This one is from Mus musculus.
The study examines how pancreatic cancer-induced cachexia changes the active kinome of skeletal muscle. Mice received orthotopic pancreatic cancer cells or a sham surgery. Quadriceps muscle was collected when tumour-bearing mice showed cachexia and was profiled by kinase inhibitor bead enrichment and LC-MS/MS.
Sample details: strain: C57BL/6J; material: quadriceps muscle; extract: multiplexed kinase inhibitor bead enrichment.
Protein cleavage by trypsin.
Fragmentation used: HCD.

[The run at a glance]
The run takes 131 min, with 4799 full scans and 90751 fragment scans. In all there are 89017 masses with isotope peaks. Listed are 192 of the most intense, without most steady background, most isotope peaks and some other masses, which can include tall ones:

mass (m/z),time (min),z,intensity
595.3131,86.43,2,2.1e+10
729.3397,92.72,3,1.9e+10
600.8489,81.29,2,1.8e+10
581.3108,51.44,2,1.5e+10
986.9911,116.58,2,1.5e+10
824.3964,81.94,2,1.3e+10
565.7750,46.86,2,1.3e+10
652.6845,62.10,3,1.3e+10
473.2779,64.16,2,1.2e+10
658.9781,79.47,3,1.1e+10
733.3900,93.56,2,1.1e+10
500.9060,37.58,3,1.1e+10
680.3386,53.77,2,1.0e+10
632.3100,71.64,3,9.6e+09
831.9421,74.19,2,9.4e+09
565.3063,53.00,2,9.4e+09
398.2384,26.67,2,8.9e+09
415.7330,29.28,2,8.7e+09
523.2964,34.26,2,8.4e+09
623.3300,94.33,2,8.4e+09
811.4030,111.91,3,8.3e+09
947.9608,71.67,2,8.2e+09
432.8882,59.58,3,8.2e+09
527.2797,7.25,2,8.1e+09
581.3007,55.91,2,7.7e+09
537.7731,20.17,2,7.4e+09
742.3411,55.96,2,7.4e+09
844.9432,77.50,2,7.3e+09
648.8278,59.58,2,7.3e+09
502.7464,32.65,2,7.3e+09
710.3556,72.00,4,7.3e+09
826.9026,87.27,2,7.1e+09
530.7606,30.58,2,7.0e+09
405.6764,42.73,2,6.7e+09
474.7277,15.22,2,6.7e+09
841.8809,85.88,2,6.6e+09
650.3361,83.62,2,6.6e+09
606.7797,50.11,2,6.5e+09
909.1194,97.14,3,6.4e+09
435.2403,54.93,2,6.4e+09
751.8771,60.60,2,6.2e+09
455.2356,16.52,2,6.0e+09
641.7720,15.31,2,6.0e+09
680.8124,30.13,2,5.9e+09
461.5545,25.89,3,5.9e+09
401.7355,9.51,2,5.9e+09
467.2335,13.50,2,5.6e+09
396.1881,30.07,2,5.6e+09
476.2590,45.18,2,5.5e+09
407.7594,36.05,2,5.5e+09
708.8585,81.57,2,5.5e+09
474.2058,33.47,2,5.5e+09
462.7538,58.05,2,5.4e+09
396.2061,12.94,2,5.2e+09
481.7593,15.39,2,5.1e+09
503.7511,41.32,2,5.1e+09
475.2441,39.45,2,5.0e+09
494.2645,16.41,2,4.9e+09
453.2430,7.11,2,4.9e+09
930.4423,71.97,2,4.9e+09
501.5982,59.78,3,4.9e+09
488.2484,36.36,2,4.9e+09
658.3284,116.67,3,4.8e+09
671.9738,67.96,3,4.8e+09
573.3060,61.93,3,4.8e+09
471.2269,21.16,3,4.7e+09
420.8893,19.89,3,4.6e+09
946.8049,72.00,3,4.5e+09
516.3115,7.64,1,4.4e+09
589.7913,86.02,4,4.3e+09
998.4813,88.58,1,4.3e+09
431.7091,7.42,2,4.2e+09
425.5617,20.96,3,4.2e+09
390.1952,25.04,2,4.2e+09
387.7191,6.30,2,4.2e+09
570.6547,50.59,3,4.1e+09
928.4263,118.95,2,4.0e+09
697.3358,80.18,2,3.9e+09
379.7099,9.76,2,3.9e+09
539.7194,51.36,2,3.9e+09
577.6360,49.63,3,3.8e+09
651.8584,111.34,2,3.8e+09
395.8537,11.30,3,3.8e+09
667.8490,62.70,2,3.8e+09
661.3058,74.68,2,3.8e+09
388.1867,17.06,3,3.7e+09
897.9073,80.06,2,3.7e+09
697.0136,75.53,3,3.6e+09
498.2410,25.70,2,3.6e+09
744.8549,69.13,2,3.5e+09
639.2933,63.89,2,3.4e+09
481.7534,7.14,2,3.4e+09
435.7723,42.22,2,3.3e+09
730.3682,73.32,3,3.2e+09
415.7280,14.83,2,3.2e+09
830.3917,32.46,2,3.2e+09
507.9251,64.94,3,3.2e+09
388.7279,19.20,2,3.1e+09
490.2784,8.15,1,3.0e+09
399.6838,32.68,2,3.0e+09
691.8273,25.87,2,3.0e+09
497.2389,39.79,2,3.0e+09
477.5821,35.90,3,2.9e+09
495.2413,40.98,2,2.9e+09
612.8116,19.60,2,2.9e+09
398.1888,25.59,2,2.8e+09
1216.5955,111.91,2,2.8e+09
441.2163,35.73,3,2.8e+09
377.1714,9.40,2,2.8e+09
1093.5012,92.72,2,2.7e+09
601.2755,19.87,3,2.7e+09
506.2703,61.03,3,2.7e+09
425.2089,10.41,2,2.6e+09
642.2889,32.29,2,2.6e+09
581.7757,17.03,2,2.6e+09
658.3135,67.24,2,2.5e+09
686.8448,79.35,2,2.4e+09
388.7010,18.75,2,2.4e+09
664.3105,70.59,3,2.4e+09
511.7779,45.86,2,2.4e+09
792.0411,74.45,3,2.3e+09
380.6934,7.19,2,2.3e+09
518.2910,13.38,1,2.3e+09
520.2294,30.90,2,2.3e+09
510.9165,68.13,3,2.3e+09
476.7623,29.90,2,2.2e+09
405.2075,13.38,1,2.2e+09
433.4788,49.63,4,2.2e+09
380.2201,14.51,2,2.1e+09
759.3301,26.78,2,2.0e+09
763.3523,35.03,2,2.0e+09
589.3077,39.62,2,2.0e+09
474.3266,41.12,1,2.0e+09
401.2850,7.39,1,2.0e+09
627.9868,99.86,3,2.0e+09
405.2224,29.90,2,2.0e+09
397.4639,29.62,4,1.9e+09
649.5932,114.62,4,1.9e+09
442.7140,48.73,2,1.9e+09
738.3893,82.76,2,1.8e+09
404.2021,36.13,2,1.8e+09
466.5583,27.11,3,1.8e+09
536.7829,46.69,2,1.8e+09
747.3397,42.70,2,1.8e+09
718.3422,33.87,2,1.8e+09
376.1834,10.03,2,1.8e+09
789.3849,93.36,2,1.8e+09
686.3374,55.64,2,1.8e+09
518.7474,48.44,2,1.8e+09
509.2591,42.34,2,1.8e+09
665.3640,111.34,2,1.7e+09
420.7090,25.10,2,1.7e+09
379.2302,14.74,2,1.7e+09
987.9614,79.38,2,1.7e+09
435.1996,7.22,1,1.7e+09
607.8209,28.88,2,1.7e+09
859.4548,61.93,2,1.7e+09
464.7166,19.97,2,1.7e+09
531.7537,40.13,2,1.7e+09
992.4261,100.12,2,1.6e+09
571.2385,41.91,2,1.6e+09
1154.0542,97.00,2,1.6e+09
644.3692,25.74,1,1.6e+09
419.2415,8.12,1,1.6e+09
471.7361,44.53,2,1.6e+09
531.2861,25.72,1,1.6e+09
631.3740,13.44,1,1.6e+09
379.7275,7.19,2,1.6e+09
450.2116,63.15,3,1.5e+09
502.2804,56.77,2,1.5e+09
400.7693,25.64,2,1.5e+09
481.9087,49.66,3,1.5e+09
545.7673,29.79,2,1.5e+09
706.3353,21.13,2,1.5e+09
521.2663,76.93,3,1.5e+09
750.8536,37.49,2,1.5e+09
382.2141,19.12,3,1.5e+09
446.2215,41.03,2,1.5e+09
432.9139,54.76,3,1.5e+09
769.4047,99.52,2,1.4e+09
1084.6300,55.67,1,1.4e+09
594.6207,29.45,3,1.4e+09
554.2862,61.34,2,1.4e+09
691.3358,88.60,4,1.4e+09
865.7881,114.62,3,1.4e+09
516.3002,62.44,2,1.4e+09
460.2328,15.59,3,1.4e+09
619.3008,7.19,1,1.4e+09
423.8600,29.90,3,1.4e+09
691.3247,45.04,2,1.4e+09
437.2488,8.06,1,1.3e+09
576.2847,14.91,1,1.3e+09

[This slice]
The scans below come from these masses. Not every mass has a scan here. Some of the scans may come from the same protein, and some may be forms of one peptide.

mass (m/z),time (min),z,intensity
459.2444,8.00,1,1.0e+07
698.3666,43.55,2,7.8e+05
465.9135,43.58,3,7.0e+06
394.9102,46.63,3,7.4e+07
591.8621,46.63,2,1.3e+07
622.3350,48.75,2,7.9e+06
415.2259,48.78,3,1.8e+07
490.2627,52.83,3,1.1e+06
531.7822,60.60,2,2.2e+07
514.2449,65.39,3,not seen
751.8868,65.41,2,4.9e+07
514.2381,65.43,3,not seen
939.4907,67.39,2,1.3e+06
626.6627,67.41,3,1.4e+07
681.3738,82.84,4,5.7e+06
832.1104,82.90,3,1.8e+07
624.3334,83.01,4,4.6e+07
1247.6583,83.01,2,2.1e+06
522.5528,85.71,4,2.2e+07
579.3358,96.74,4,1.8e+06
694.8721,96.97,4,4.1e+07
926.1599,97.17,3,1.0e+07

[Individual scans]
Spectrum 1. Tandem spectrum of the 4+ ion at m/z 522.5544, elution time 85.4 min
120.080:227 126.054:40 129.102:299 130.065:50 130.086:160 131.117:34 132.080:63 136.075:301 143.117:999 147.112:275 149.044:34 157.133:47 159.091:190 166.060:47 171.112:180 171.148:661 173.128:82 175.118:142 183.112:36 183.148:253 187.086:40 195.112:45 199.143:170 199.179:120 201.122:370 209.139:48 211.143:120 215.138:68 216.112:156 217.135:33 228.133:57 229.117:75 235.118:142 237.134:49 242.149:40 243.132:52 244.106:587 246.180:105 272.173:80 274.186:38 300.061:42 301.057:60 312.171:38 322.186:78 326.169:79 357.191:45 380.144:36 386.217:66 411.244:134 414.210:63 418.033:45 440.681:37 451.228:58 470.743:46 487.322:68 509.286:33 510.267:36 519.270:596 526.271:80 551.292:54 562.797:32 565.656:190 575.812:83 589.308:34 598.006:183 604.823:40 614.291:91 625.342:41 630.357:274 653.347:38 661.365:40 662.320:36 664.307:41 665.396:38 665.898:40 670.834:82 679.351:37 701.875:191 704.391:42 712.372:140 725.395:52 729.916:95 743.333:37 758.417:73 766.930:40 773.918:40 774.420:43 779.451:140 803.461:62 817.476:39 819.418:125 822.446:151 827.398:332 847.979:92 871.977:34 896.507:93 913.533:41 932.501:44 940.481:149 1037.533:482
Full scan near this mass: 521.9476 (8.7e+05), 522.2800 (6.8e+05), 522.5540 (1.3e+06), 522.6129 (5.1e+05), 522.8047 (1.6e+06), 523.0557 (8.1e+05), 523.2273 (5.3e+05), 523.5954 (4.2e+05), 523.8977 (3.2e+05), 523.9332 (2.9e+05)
Peaks accounted for: y1 +K 147.112, y2 +V 246.180, y4 +LQ 487.322, y8 913.533, y11++ +FLR 665.396, y12++ +E 729.916, y13++ +V 779.451, y14++ +H 847.979, y14+++ 565.656, y15++ +P 896.507, y15+++ 598.006, y16+++ +P 630.357, b2 +VV 199.143, b7 758.417, y1-H2O 129.102, y1-NH3 130.086, a2 171.148, immonium F 120.080, y11++ iso1 665.898
Possible peptides: {"VVPPHVEFLRPLTDLQVK": "confident"}
Source protein: Titin (Ttn, A2ASS6)

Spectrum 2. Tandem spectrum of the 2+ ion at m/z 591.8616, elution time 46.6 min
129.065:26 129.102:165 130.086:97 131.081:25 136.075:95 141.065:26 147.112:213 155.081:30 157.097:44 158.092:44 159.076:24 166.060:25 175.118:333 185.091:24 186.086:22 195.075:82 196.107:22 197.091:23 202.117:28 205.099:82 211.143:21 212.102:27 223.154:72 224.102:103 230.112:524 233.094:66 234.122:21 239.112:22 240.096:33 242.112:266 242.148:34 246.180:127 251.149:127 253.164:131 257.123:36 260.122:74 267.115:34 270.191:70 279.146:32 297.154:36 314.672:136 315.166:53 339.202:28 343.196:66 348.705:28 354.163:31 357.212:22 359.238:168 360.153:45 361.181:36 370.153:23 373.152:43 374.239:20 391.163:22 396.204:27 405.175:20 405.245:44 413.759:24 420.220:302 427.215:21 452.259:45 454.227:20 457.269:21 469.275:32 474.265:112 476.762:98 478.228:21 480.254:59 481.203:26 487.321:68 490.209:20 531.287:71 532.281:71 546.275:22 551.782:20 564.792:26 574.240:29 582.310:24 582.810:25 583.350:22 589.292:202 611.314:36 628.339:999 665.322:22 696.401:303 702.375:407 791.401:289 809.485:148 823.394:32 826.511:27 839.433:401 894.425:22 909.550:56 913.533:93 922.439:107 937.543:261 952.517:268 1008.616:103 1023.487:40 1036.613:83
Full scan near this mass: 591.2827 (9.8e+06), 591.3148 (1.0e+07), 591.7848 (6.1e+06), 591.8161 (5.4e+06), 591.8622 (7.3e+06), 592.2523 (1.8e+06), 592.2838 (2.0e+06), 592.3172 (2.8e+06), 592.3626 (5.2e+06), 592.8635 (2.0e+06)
Compared with scan 1, the neutral mass is about 904.48 Da lighter. The peaks in common include that scan's y1, y2, y4 and y8.
Peaks accounted for: y1 +K 147.112, y2 +V 246.180, y3 +Q 374.239, y4 +L 487.321, y8 913.533, y8++ 457.269, b2 +LR 270.191, b6 696.401, b6++ 348.705, b7 +L 809.485, b7++ 405.245, b8 +Q 937.543, b8++ 469.275, b9 +V 1036.613, y1-H2O 129.102, y1-NH3 130.086, y3-NH3 357.212, y6-H2O++ 343.196, b2-NH3 253.164, a8 909.550, a9 1008.616, prec-NH3++ 583.350, int. PLTD 427.215
Possible peptides: {"LRPLTDLQVK": "confident"}
Source protein: Titin (Ttn, A2ASS6)

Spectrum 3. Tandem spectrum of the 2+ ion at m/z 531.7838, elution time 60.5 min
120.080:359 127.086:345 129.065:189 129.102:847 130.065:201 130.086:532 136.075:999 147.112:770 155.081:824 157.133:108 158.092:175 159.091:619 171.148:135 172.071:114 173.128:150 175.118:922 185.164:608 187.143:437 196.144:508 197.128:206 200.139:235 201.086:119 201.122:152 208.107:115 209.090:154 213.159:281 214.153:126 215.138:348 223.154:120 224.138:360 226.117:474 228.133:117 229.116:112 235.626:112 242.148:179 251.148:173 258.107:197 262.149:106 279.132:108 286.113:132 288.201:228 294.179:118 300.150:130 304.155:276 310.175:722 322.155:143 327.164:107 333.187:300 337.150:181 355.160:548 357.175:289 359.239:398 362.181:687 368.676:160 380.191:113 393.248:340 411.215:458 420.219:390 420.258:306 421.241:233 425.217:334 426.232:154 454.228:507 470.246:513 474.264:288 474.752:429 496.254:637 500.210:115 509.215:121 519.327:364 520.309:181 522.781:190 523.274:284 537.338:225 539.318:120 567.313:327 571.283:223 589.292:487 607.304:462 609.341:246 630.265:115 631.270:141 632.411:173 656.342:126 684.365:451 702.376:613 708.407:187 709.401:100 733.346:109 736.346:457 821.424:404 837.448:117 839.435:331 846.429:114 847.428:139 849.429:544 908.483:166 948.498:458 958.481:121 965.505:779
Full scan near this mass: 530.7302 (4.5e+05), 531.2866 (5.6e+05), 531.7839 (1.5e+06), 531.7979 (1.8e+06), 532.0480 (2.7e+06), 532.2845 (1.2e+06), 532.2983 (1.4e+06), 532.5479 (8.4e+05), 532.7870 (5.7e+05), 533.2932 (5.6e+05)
Peaks accounted for: y1 +K 147.112, y2 +Y 310.175, y3 +W 496.254, y4 +I 609.341, y5 +V 708.407, y6 +E 837.448, y7 +A 908.483, y8 +G 965.505, b2 +PG 155.081, b3 +A 226.117, b4 +E 355.160, b5 +V 454.228, b6 +I 567.313, y1-H2O 129.102, y1-NH3 130.086, b3-H2O 208.107, b4-H2O 337.150, a2 127.086, a4 327.164, a5 426.232, a6 539.318, prec-H2O++ 522.781, prec-NH3++ 523.274, int. GAE 258.107, int. GAEV 357.175, immonium Y 136.075, immonium W 159.091
Possible peptides: {"PGAEVIWYK": "confident"}
Source protein: Titin (Ttn, A2ASS6)

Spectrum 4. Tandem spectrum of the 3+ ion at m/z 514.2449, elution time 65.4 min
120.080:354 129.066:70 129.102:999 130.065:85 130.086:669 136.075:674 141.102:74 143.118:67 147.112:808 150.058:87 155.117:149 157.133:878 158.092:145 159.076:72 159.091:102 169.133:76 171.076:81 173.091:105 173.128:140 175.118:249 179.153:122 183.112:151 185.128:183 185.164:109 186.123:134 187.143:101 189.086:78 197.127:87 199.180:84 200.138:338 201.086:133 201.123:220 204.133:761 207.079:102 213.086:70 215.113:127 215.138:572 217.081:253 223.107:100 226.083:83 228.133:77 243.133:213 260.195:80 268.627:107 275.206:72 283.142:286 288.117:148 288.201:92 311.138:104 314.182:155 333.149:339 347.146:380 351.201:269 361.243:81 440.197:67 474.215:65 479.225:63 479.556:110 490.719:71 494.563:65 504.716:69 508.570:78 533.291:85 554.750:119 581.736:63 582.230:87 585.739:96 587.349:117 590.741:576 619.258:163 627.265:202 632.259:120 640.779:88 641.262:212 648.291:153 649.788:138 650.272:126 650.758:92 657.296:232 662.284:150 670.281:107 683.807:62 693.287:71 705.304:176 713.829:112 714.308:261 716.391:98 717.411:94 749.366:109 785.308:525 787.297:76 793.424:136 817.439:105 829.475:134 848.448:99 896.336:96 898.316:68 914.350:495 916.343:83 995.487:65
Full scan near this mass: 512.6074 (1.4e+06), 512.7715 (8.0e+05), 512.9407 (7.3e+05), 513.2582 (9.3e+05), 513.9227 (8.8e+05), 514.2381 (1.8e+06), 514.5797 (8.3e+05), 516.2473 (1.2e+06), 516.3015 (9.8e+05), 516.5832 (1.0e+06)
Peaks accounted for: y1 +K 147.112, y2 +I 260.195, y3 +T 361.243, y5 +GD 533.291, y7 +SE 749.366, y12++ 657.296, y13++ +L 713.829, b2 +NL 228.133, b6 693.287, y1-H2O 129.102, y1-NH3 130.086, y12-H2O++ 648.291, a2 200.138, prec-NH3+++ 508.570
Possible peptides: {"NLANLEVSEGDTIK with a calcium ion in place of two protons (+37.947 Da) (unlocalised)": "probable"}
Source protein: Titin (Ttn, A2ASS6)

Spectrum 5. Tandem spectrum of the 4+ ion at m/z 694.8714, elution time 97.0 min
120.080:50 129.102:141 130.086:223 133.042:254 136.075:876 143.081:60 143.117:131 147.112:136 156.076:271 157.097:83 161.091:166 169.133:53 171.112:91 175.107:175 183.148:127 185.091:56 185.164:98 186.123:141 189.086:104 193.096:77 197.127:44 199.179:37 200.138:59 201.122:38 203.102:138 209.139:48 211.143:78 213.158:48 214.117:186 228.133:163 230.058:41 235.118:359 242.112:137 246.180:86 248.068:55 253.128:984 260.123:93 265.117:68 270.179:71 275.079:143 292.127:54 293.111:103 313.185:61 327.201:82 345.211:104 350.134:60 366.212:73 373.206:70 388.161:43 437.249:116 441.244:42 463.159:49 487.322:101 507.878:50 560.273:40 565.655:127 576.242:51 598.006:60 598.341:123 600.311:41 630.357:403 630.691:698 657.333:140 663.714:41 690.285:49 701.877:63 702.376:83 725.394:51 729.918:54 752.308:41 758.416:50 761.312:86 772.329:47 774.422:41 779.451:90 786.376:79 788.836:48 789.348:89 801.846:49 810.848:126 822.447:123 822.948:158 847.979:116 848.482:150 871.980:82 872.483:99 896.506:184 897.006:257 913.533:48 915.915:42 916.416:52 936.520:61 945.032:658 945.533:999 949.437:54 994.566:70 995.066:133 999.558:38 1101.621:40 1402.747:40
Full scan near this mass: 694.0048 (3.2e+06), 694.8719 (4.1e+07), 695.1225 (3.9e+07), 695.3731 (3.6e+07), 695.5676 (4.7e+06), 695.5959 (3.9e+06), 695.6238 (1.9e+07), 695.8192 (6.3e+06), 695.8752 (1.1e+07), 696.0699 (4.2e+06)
Relative to scan 1, this peptide measures about 689.27 Da heavier. The peaks in common include that scan's y8, y12++, y13++, y14++, y14+++, y15++, y15+++ and y16+++.
Peaks accounted for: y1 +K 147.112, y2 +V 246.180, y4 +LQ 487.322, y8 913.533, y12++ 729.918, y13++ +V 779.451, y14++ +H 847.979, y14+++ 565.655, y15++ +P 896.506, y15+++ 598.006, y16++ +P 945.032, y16+++ 630.357, y17++ +V 994.566, b2 +TS 189.086, b4 +C[+57.0215]N 463.159, b5 +L 576.242, b6 +N 690.285, b7 +V 789.348, y1-H2O 129.102, y1-NH3 130.086, y16-NH3++ 936.520, b7-NH3 772.329, a2 161.091, int. NVV 313.185, int. LNV 327.201, int. C[+57.0215]NL 388.161, int. NLNV 441.244, immonium F 120.080, immonium C(cam) 133.042, y15+++ iso1 598.341, y16+++ iso1 630.691, y14++ iso1 848.482, y15++ iso1 897.006, y16++ iso1 945.533, y17++ iso1 995.066
Possible peptides: {"TSC[+57.0215]NLNVVPPHVEFLRPLTDLQVK": "confident"}
Source protein: Titin (Ttn, A2ASS6)

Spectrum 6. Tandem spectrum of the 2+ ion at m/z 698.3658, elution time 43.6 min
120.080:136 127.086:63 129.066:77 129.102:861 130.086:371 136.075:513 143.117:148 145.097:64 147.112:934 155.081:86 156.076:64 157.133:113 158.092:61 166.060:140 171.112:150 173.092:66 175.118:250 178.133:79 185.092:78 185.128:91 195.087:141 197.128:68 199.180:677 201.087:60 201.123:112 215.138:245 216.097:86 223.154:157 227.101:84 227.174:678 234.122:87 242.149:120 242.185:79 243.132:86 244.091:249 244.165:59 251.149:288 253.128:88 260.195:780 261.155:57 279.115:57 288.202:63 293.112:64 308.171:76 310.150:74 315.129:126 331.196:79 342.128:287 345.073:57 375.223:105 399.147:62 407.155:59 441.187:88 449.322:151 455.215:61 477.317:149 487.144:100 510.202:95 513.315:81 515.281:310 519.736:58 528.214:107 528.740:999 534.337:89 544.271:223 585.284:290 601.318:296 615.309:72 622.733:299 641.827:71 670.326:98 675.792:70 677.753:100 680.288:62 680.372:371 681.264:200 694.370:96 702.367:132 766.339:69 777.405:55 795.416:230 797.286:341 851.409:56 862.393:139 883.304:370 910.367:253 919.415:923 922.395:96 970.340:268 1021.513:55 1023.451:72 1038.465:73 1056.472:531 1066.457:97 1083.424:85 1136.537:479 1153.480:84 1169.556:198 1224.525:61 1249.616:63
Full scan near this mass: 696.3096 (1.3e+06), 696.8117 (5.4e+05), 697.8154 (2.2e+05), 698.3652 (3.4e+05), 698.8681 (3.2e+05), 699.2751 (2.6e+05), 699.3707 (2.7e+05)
Peaks accounted for: y1 +K 147.112, y2 +I 260.195, y3 +D 375.223, y5 +PE 601.318, y6 +T 702.367, y7 +C[+57.0215] 862.393, y8 +G 919.415, y9 +H 1056.472, y9++ 528.740, y10 +I 1169.556, y10++ 585.284, y11++ +I 641.827, b2 +LI 227.174, b4 +IH 477.317, b5 +G 534.337, b6 +C[+57.0215] 694.370, b7 +T 795.416, b9 +PE 1021.513, b10 +D 1136.537, b11 +I 1249.616, y1-H2O 129.102, y1-NH3 130.086, y2-H2O 242.185, y9-H2O 1038.465, y9-H2O++ 519.736, b7-H2O 777.405, a2 199.180, a4 449.322, int. HG 195.087, int. IH-CO 223.154, int. PE 227.101, int. IH 251.149, int. IHG 308.171, int. PED 342.128, int. PEDI 455.215
Possible peptides: {"LIIHGC[+57.0215]TPEDIK": "confident"}
Source protein: Titin (Ttn, A2ASS6)

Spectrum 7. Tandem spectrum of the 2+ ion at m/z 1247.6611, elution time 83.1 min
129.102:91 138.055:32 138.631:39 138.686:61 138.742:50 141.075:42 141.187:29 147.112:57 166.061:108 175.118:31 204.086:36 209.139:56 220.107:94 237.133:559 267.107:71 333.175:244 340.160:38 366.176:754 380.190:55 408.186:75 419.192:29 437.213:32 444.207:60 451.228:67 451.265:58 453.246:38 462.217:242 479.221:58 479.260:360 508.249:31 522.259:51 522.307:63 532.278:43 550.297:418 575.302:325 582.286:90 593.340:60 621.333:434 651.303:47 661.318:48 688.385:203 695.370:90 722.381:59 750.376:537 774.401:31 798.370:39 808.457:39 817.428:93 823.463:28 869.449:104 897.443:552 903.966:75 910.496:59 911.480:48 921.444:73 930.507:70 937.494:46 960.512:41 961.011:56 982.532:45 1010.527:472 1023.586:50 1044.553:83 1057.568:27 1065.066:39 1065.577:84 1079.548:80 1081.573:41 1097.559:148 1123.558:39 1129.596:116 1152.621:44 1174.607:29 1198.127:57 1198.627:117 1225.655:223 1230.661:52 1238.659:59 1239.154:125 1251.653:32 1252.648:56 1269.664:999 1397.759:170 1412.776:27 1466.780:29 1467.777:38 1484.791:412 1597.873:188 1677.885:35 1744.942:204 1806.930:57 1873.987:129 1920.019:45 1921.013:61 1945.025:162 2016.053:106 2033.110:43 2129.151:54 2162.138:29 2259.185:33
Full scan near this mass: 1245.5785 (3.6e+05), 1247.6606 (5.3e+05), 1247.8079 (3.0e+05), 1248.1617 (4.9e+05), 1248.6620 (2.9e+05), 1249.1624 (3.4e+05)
Peaks accounted for: y1 +K 147.112, y3 +GE 333.175, y4 +E 462.217, y5 +L 575.302, y6 +I 688.385, y7 +E 817.428, y8 +L 930.507, y9 +N 1044.553, y11 +PQ 1269.664, y12 +K 1397.759, y13 +S 1484.791, y14 +I 1597.873, y15 +F 1744.942, y16 +E 1873.987, y16++ 937.494, y17 +A 1945.025, y18 +A 2016.053, y19 +L 2129.151, y19++ 1065.066, y20++ +E 1129.596, y21++ +H 1198.127, b2 +VH 237.133, b3 +E 366.176, b4 +L 479.260, b5 +A 550.297, b6 +A 621.333, b7 +E 750.376, b8 +F 897.443, b9 +I 1010.527, b10 +S 1097.559, b11 +K 1225.655, b15 1677.885, b16 +E 1806.930, b16++ 903.966, b17 +I 1920.019, b17++ 960.512, b18 +L 2033.110, b19 +E 2162.138, b19++ 1081.573, b21++ +GE 1174.607, y1-H2O 129.102, y4-H2O 444.207, y11-H2O 1251.653, y11-NH3 1252.648, y13-H2O 1466.780, b10-H2O 1079.548, b14-NH3++ 774.401, a2 209.139, a4 451.265, a6 593.340, a7 722.381, a8 869.449, a9 982.532, prec-H2O++ 1238.659, prec-NH3++ 1239.154, int. HE 267.107, int. PQN 340.160, int. HEL 380.190, int. AAEF 419.192, int. HELA 451.228, int. PQNL 453.246, int. PQNLE 582.286, int. PQNLEI 695.370, b17++ iso1 961.011, y21++ iso1 1198.627, y13-H2O iso1 1467.777, b17 iso1 1921.013
Possible peptides: {"VHELAAEFISKPQNLEILEGEK": "confident"}
Source protein: Titin (Ttn, A2ASS6)

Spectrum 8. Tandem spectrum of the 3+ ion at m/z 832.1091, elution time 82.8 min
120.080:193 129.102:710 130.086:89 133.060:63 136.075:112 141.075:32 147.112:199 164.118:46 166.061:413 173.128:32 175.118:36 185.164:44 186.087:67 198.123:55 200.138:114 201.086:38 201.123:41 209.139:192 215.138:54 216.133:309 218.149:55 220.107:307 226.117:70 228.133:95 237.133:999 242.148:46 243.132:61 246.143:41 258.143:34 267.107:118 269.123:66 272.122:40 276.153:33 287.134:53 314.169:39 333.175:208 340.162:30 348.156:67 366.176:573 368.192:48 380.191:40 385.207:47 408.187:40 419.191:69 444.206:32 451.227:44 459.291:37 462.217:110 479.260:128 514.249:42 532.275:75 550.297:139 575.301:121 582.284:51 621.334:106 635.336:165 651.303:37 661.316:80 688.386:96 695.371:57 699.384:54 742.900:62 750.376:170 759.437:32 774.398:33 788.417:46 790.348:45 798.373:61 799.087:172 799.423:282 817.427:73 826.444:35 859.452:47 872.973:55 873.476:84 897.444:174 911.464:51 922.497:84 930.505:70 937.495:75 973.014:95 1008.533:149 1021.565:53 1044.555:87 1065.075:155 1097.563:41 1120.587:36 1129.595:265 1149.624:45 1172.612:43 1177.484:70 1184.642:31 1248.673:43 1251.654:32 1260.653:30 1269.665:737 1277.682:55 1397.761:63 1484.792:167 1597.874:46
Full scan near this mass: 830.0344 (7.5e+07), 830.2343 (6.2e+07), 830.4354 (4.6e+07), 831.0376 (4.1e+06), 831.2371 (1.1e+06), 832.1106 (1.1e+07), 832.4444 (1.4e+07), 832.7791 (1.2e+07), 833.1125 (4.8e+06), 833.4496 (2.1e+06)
The same neutral mass as scan 7, at another charge and at about the same time. The peaks in common include scan 7's y9, y11, y12, y13, y14, y16++, y19++ and y20++.
Peaks accounted for: y1 +K 147.112, y2 +E 276.153, y3 +G 333.175, y4 +E 462.217, y5 +L 575.301, y6 +I 688.386, y7 +E 817.427, y8 +L 930.505, y9 +N 1044.555, y10 +Q 1172.612, y11 +P 1269.665, y11++ 635.336, y12 +K 1397.761, y12++ 699.384, y13 +S 1484.792, y13++ 742.900, y14 +I 1597.874, y15++ +F 872.973, y16++ +E 937.495, y17++ +A 973.014, y18++ +A 1008.533, y19++ +L 1065.075, y20++ +E 1129.595, y21+++ +H 799.087, b2 +VH 237.133, b3 +E 366.176, b4 +L 479.260, b5 +A 550.297, b6 +A 621.334, b7 +E 750.376, b8 +F 897.444, b10 +IS 1097.563, y1-H2O 129.102, y1-NH3 130.086, y2-H2O 258.143, y4-H2O 444.206, y7-H2O 799.423, y11-H2O 1251.654, y20-H2O++ 1120.587, b14-NH3++ 774.398, a2 209.139, int. IS-CO 173.128, int. PQ-CO 198.123, int. NL-CO 200.138, int. AE 201.086, int. IS 201.123, int. EL-CO 215.138, int. SK 216.133, int. PQ 226.117, int. NL 228.133, int. EL 243.132, int. HE 267.107, int. AAE 272.122, int. ELA 314.169, int. PQN 340.162, int. AEF 348.156, int. HEL 380.191, int. ELAA 385.207, int. AAEF 419.191, int. HELA 451.227, int. PQNLE 582.284, int. PQNLEI 695.371, immonium F 120.080, y15++ iso1 873.476
Possible peptides: {"VHELAAEFISKPQNLEILEGEK": "confident"}
Source protein: Titin (Ttn, A2ASS6)

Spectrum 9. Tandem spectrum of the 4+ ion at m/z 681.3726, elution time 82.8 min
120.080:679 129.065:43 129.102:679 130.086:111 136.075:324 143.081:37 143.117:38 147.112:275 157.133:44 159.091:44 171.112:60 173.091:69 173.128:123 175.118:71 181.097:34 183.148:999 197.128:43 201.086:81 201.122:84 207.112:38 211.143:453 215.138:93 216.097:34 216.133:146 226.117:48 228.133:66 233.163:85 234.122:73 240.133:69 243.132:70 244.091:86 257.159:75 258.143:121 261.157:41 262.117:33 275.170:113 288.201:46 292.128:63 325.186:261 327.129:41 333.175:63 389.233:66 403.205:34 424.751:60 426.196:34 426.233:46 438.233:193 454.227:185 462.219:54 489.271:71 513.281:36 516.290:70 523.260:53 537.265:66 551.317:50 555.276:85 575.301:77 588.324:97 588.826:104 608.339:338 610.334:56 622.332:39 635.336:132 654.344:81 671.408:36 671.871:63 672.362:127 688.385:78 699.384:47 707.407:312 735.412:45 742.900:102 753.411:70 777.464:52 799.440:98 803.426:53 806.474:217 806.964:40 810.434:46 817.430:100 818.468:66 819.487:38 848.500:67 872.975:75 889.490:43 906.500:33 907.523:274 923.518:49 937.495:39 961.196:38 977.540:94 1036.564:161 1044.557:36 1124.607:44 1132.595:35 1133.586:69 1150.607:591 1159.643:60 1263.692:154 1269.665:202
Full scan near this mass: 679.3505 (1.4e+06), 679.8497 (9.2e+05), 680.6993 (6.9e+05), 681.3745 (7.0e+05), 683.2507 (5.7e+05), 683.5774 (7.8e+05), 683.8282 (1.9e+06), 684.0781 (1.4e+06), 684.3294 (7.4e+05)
Peaks accounted for: y1 +K 147.112, y3 +GE 333.175, y4 +E 462.219, y5 +L 575.301, y6 +I 688.385, y7 +E 817.430, y9 +NL 1044.557, y11 +PQ 1269.665, y11++ 635.336, y12++ +K 699.384, y13++ +S 742.900, y14++ +I 799.440, y15++ +F 872.975, y16++ +E 937.495, b7 777.464, b7++ 389.233, b8 +A 848.500, b8++ 424.751, b9 +E 977.540, b9++ 489.271, b10 +F 1124.607, y1-H2O 129.102, y1-NH3 130.086, y2-H2O 258.143, b2-NH3 211.143, immonium F 120.080
Possible peptides: {"VKVHELAAEFISKPQNLEILEGEK at M+1": "confident"}
Source protein: Titin (Ttn, A2ASS6)

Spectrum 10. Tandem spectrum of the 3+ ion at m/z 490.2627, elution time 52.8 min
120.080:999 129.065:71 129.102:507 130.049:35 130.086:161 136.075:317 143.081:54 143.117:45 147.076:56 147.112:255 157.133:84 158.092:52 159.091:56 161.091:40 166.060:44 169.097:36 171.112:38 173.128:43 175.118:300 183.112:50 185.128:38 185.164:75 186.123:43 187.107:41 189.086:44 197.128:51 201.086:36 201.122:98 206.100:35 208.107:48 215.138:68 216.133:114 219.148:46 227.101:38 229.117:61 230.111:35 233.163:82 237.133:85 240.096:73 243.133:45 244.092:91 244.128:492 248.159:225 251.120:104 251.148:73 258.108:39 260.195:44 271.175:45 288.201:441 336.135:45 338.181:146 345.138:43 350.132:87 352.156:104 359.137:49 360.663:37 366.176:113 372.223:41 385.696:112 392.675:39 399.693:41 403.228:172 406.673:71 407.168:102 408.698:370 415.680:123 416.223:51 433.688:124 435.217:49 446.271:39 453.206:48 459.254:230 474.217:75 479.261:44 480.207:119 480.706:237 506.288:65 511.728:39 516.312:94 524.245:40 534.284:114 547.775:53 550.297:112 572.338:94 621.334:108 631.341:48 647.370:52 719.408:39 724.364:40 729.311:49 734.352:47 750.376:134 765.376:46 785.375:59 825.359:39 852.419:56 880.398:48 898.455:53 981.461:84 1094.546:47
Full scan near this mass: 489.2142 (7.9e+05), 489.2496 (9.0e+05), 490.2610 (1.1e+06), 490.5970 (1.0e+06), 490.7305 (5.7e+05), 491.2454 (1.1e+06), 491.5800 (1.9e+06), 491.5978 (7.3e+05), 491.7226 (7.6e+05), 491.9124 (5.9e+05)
Against scan 8, the neutral mass is about 1025.54 Da lighter. Recurring here: scan 8's b2, b3, b4, b5, b6 and b7. Moved by the same mass: scan 8's y10 to 147.076 (y1 here), y11 to 244.128 (y2 here), y12 to 372.223 (y3 here), y13 to 459.254 (y4 here), y14 to 572.338 (y5 here).
Peaks accounted for: y1 +Q 147.076, y2 +P 244.128, y3 +K 372.223, y4 +S 459.254, y5 +I 572.338, y6 +F 719.408, b2 +VH 237.133, b3 +E 366.176, b4 +L 479.261, b5 +A 550.297, b6 +A 621.334, b7 +E 750.376, y1-H2O 129.065, y1-NH3 130.049, y2-NH3 227.101, a3 338.181, immonium F 120.080
Possible peptides: {"VHELAAEFISKPQ": "confident"}
Source protein: Titin (Ttn, A2ASS6)

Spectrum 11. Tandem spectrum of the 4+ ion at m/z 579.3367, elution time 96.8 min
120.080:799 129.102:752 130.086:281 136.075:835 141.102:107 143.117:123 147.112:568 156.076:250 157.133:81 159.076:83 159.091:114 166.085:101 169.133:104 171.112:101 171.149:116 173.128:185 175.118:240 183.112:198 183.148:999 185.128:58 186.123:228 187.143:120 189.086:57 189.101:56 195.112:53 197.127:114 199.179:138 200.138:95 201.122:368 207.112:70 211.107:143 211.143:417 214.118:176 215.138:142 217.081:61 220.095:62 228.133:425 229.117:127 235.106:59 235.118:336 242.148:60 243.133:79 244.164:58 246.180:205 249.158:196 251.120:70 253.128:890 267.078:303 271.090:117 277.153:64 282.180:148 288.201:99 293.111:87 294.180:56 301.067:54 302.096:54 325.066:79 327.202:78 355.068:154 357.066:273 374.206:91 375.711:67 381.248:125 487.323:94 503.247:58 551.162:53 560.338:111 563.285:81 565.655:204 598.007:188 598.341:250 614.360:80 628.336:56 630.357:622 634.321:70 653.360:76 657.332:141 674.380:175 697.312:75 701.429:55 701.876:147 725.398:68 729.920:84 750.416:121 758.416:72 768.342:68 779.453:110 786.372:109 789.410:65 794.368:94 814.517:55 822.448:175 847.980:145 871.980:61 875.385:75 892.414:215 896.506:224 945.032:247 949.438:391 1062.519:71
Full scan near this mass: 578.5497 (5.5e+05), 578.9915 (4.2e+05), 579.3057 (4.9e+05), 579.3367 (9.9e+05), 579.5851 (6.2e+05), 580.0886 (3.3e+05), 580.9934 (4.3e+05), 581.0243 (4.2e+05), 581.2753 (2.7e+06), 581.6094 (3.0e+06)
Against scan 1, this peptide measures about 227.13 Da heavier. Shared peaks include that scan's y4, y12++, y13++, y14++, y14+++, y15++, y15+++ and y16+++.
Peaks accounted for: y1 +K 147.112, y2 +V 246.180, y4 +LQ 487.323, y4++ 244.164, y12++ 729.920, y13++ +V 779.453, y14++ +H 847.980, y14+++ 565.655, y15++ +P 896.506, y15+++ 598.007, y16++ +P 945.032, y16+++ 630.357, b2 +LN 228.133, b3 +V 327.202, y1-H2O 129.102, y1-NH3 130.086, b2-NH3 211.107, a2 200.138, int. VPP 294.180, immonium F 120.080, y15+++ iso1 598.341
Possible peptides: {"LNVVPPHVEFLRPLTDLQVK": "confident"}
Source protein: Titin (Ttn, A2ASS6)

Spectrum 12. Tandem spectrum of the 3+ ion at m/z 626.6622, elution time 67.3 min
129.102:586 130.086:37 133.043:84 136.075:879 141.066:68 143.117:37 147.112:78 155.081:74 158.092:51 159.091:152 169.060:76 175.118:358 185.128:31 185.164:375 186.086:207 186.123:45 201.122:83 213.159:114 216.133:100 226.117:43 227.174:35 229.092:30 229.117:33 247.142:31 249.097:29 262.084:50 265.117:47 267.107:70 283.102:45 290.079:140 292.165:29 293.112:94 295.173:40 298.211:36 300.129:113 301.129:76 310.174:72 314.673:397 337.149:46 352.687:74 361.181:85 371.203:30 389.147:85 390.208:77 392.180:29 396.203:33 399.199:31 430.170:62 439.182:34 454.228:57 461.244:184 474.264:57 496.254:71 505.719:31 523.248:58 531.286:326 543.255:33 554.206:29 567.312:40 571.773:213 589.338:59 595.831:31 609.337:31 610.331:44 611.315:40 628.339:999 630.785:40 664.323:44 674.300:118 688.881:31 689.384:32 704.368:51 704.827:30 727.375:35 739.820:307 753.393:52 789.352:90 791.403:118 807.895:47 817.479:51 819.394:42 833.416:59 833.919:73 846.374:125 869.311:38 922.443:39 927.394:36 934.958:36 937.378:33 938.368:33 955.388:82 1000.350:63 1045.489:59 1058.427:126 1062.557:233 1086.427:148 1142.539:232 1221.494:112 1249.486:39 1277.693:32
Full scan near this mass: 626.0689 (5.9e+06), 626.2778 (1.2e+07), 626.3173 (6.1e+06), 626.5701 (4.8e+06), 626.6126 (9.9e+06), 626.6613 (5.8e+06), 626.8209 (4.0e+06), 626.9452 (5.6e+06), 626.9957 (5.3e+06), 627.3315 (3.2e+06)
Relative to scan 3, this peptide measures about 815.41 Da heavier. The peaks in common include that scan's y1, y2, y3 and y4.
Peaks accounted for: y1 +K 147.112, y2 +Y 310.174, y3 +W 496.254, y4 +I 609.337, y9 1062.557, y10++ +K 595.831, y11 +S 1277.693, y12++ +V 688.881, y13++ +E 753.393, y14++ +C[+57.0215] 833.416, b2 +LV 213.159, y1-H2O 129.102, y1-NH3 130.086, a2 185.164, int. PGA 226.117, int. VC[+57.0215]E 389.147, int. PGAEV 454.228, int. PGAEVI 567.312, immonium C(cam) 133.043, immonium Y 136.075, immonium W 159.091, y12++ iso1 689.384, y14++ iso1 833.919
Possible peptides: {"LVC[+57.0215]EVSKPGAEVIWYK": "confident"}
Source protein: Titin (Ttn, A2ASS6)
Probable co-eluting peptide: KYEVLALLYHEPPEDDKASQR (4+, m/z 626.07): y1 175.118, b2 292.165, y3 390.208, y4 461.244, y5 589.338, y6 704.368, b7 817.479, y7 819.394, y9 1045.489, y10 1142.539

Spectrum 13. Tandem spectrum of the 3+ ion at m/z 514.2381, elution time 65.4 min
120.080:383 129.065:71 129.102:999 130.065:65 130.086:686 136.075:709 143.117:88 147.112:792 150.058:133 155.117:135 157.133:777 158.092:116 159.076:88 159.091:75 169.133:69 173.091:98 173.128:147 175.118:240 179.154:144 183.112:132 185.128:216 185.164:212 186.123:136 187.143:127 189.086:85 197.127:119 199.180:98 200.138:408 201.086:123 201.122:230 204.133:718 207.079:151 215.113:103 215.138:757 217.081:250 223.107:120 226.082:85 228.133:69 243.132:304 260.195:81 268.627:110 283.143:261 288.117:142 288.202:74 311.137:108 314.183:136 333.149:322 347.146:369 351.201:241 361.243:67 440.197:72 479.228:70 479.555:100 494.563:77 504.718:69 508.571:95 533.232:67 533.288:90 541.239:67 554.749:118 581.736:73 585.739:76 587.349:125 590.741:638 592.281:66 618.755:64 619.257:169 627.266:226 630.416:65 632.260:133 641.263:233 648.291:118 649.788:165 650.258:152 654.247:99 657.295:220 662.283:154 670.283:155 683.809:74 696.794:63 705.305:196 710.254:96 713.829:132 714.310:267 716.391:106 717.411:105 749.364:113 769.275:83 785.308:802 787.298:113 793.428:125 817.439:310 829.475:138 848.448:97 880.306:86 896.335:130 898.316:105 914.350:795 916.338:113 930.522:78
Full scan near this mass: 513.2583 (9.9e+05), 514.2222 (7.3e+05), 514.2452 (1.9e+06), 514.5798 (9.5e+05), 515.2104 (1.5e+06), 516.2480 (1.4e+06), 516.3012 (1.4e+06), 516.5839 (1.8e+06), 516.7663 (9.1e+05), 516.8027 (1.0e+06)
Peaks accounted for: y1 +K 147.112, y2 +I 260.195, y3 +T 361.243, y5 +GD 533.288, y7 +SE 749.364, y12++ 657.295, y13++ +L 713.829, b2 +NL 228.133, y1-H2O 129.102, y1-NH3 130.086, y12-H2O++ 648.291, a2 200.138, prec-NH3+++ 508.571
Possible peptides: {"NLANLEVSEGDTIK, carrying a calcium ion in place of two protons (+37.947 Da) at an undetermined site": "possible"}
Source protein: Titin (Ttn, A2ASS6), if the peptide is right

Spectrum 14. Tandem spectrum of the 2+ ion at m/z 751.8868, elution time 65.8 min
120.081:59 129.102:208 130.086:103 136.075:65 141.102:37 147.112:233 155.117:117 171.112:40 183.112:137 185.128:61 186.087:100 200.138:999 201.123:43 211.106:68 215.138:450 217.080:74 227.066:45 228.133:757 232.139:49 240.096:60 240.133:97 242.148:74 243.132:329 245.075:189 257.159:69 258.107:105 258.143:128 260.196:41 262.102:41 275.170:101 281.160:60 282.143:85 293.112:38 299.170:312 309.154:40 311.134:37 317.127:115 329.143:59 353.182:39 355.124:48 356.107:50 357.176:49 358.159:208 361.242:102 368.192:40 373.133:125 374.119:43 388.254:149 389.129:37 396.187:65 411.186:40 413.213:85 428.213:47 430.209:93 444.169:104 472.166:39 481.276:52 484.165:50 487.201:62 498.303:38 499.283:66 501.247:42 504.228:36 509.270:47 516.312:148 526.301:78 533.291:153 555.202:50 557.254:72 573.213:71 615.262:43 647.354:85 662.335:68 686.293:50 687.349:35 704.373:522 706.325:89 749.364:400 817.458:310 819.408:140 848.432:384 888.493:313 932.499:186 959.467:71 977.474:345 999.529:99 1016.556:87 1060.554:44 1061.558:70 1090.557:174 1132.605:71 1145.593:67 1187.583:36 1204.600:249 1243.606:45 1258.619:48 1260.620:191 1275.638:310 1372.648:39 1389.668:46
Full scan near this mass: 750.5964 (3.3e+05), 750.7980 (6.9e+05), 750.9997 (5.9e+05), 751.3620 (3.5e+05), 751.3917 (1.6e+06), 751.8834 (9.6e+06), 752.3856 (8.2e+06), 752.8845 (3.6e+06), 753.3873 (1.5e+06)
Against scan 4, this peptide measures about 37.95 Da lighter. The peaks in common include that scan's b2, y1, y2, y3, y5 and y7.
Peaks accounted for: y1 +K 147.112, y2 +I 260.196, y3 +T 361.242, y5 +GD 533.291, y6 +E 662.335, y7 +S 749.364, y8 +V 848.432, y9 +E 977.474, y10 +L 1090.557, y11 +N 1204.600, y12 +A 1275.638, b2 +NL 228.133, b3 +A 299.170, b4 +N 413.213, b5 +L 526.301, y1-H2O 129.102, y1-NH3 130.086, y9-H2O 959.467, y11-NH3 1187.583, y12-NH3 1258.619, b2-NH3 211.106, b3-H2O 281.160, b3-NH3 282.143, b4-NH3 396.187, b5-NH3 509.270, a2 200.138, a5 498.303, int. LA 185.128, int. AN 186.087, int. TI 215.138, int. SE 217.080, int. NLE 357.176, int. SEGD 389.129, int. ANLE 428.213
Possible peptides: {"NLANLEVSEGDTIK": "confident"}
Source protein: Titin (Ttn, A2ASS6)
Probable co-eluting peptide: IEDEQALGMQLQK (2+, m/z 751.88): b2 243.132, y2 275.170, b3 358.159, y3 388.254, b4 487.201, y4 516.312, b5 615.262, y5 647.354, b6 686.293, y6 704.373, y7 817.458, y8 888.493, y9 1016.556, y10 1145.593, y11 1260.620, y12 1389.668

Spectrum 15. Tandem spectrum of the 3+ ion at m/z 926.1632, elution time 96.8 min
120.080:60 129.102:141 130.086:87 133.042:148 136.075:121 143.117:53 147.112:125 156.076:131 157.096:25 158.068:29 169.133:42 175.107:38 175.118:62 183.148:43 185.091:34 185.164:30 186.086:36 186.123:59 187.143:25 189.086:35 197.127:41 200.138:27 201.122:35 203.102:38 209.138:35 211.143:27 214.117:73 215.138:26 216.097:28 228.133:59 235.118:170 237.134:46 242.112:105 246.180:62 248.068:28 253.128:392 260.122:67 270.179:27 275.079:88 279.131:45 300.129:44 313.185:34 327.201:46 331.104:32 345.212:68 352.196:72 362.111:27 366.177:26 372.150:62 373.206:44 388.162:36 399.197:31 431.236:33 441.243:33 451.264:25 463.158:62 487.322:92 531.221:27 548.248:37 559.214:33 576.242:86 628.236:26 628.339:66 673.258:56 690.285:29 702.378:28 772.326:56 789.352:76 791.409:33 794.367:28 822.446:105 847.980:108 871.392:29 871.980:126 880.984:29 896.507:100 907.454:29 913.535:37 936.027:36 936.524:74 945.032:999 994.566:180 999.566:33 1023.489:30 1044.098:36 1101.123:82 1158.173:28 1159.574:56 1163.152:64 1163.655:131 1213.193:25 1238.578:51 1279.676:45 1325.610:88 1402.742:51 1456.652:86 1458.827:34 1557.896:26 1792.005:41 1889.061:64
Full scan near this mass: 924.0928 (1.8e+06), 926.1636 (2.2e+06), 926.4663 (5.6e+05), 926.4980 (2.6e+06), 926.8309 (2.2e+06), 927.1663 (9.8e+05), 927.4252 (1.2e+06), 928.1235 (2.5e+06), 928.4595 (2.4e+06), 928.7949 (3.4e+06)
Same neutral mass as scan 5, at another charge and at about the same time. Recurring here: that scan's y1, y2, y4, y8, y14++, y15++, y16++ and y17++.
Peaks accounted for: y1 +K 147.112, y2 +V 246.180, y4 +LQ 487.322, y8 913.535, y12 1458.827, y13 +V 1557.896, y14++ +H 847.980, y15 +P 1792.005, y15++ 896.507, y16 +P 1889.061, y16++ 945.032, y17++ +V 994.566, y18++ +V 1044.098, y19++ +N 1101.123, b2 +TS 189.086, b4 +C[+57.0215]N 463.158, b5 +L 576.242, b6 +N 690.285, b7 +V 789.352, y1-H2O 129.102, y1-NH3 130.086, y16-H2O++ 936.027, y16-NH3++ 936.524, b3-H2O 331.104, b5-NH3 559.214, b6-NH3 673.258, b7-NH3 772.326, b8-NH3 871.392, a5 548.248, int. VP-CO 169.133, int. PL-CO 183.148, int. NV-CO 186.123, int. LT-CO 187.143, int. VP 197.127, int. NL-CO 200.138, int. HV-CO 209.138, int. PL 211.143, int. NV 214.117, int. LT 215.138, int. NL 228.133, int. PH 235.118, int. HV 237.134, int. SC[+57.0215] 248.068, int. C[+57.0215]N 275.079, int. NVV 313.185, int. LNV 327.201, int. SC[+57.0215]N 362.111, int. HVE 366.177, int. C[+57.0215]NL 388.162, int. VPPH 431.236, int. NLNV 441.243, immonium F 120.080, immonium C(cam) 133.042
Possible peptides: {"TSC[+57.0215]NLNVVPPHVEFLRPLTDLQVK": "confident"}
Source protein: Titin (Ttn, A2ASS6)

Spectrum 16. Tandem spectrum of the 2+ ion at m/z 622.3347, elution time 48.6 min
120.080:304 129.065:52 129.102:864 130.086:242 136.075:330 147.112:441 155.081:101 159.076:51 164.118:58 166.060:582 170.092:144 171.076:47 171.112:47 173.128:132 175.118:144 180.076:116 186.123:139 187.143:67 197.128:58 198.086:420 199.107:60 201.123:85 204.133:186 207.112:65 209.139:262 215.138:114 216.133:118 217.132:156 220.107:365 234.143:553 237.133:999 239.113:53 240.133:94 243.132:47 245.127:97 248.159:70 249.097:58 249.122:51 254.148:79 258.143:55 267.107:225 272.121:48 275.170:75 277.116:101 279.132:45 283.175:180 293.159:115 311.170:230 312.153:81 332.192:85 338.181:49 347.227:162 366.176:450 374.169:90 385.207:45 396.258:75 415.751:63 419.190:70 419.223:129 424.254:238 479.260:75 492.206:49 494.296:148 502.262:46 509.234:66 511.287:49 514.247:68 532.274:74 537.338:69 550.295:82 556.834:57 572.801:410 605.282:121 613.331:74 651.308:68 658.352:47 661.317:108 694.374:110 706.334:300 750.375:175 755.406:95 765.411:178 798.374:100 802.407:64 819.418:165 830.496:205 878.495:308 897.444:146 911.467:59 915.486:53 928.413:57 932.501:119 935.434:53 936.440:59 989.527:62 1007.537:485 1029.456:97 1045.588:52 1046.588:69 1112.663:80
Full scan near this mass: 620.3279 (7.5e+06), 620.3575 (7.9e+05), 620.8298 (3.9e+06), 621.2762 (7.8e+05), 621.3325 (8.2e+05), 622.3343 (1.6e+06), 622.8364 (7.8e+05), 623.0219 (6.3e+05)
Compared with scan 10, the neutral mass is about 225.11 Da lighter. Recurring here: that scan's b2, b3, b4, b5 and b7. Shifted by that mass: that scan's y3 to 147.112 (y1 here), y4 to 234.143 (y2 here), y5 to 347.227 (y3 here), y6 to 494.296 (y4 here).
Peaks accounted for: y1 +K 147.112, y2 +S 234.143, y3 +I 347.227, y4 +F 494.296, y6 +AE 694.374, y7 +A 765.411, y8 +L 878.495, y9 +E 1007.537, y10++ +H 572.801, b2 +VH 237.133, b3 +E 366.176, b4 +L 479.260, b5 +A 550.295, b6++ +A 311.170, b7 +E 750.375, b8 +F 897.444, y1-H2O 129.102, y1-NH3 130.086, y2-H2O 216.133, y9-H2O 989.527, a2 209.139, a3 338.181, prec-H2O++ 613.331, int. AAE 272.121, int. ELAA 385.207, int. AAEF 419.190, immonium F 120.080
Possible peptides: {"VHELAAEFISK": "confident"}
Source protein: Titin (Ttn, A2ASS6)

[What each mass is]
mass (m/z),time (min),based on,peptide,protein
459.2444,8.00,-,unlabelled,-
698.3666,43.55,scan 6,LIIHGC[+57.0215]TPEDIK,Ttn
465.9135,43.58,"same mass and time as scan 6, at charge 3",LIIHGC[+57.0215]TPEDIK,Ttn
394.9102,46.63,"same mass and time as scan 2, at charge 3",LRPLTDLQVK,Ttn
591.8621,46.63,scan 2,LRPLTDLQVK,Ttn
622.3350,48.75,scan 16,VHELAAEFISK,Ttn
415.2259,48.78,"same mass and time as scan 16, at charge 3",VHELAAEFISK,Ttn
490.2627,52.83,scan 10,VHELAAEFISKPQ,Ttn
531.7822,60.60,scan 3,PGAEVIWYK,Ttn
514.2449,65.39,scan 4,"NLANLEVSEGDTIK and a calcium ion in place of two protons (+37.947 Da), position not fixed by the fragments",Ttn
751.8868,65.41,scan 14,NLANLEVSEGDTIK,Ttn
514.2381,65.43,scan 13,"NLANLEVSEGDTIK, carrying a calcium ion in place of two protons (+37.947 Da) at an undetermined site (only a guess)","Ttn, if the peptide is right"
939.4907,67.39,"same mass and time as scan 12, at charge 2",LVC[+57.0215]EVSKPGAEVIWYK,Ttn
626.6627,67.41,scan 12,LVC[+57.0215]EVSKPGAEVIWYK,Ttn
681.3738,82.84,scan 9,VKVHELAAEFISKPQNLEILEGEK at M+1,Ttn
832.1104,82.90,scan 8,VHELAAEFISKPQNLEILEGEK,Ttn
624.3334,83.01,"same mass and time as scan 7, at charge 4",VHELAAEFISKPQNLEILEGEK,Ttn
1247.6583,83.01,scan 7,VHELAAEFISKPQNLEILEGEK,Ttn
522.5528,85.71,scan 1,VVPPHVEFLRPLTDLQVK,Ttn
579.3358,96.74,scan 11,LNVVPPHVEFLRPLTDLQVK,Ttn
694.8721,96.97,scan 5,TSC[+57.0215]NLNVVPPHVEFLRPLTDLQVK,Ttn
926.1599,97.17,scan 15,TSC[+57.0215]NLNVVPPHVEFLRPLTDLQVK,Ttn

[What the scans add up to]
- Scans 1, 2, 3, 4, 5, 6, 7, 8, 9, 10, 11, 12, 14, 15 and 16: 12 peptides of Titin (Ttn, A2ASS6). These scans cover residues 14130-14141, 14152-14175, 14257-14286 and 14334-14357 of its 35213 residues. Scan 13 may belong here too.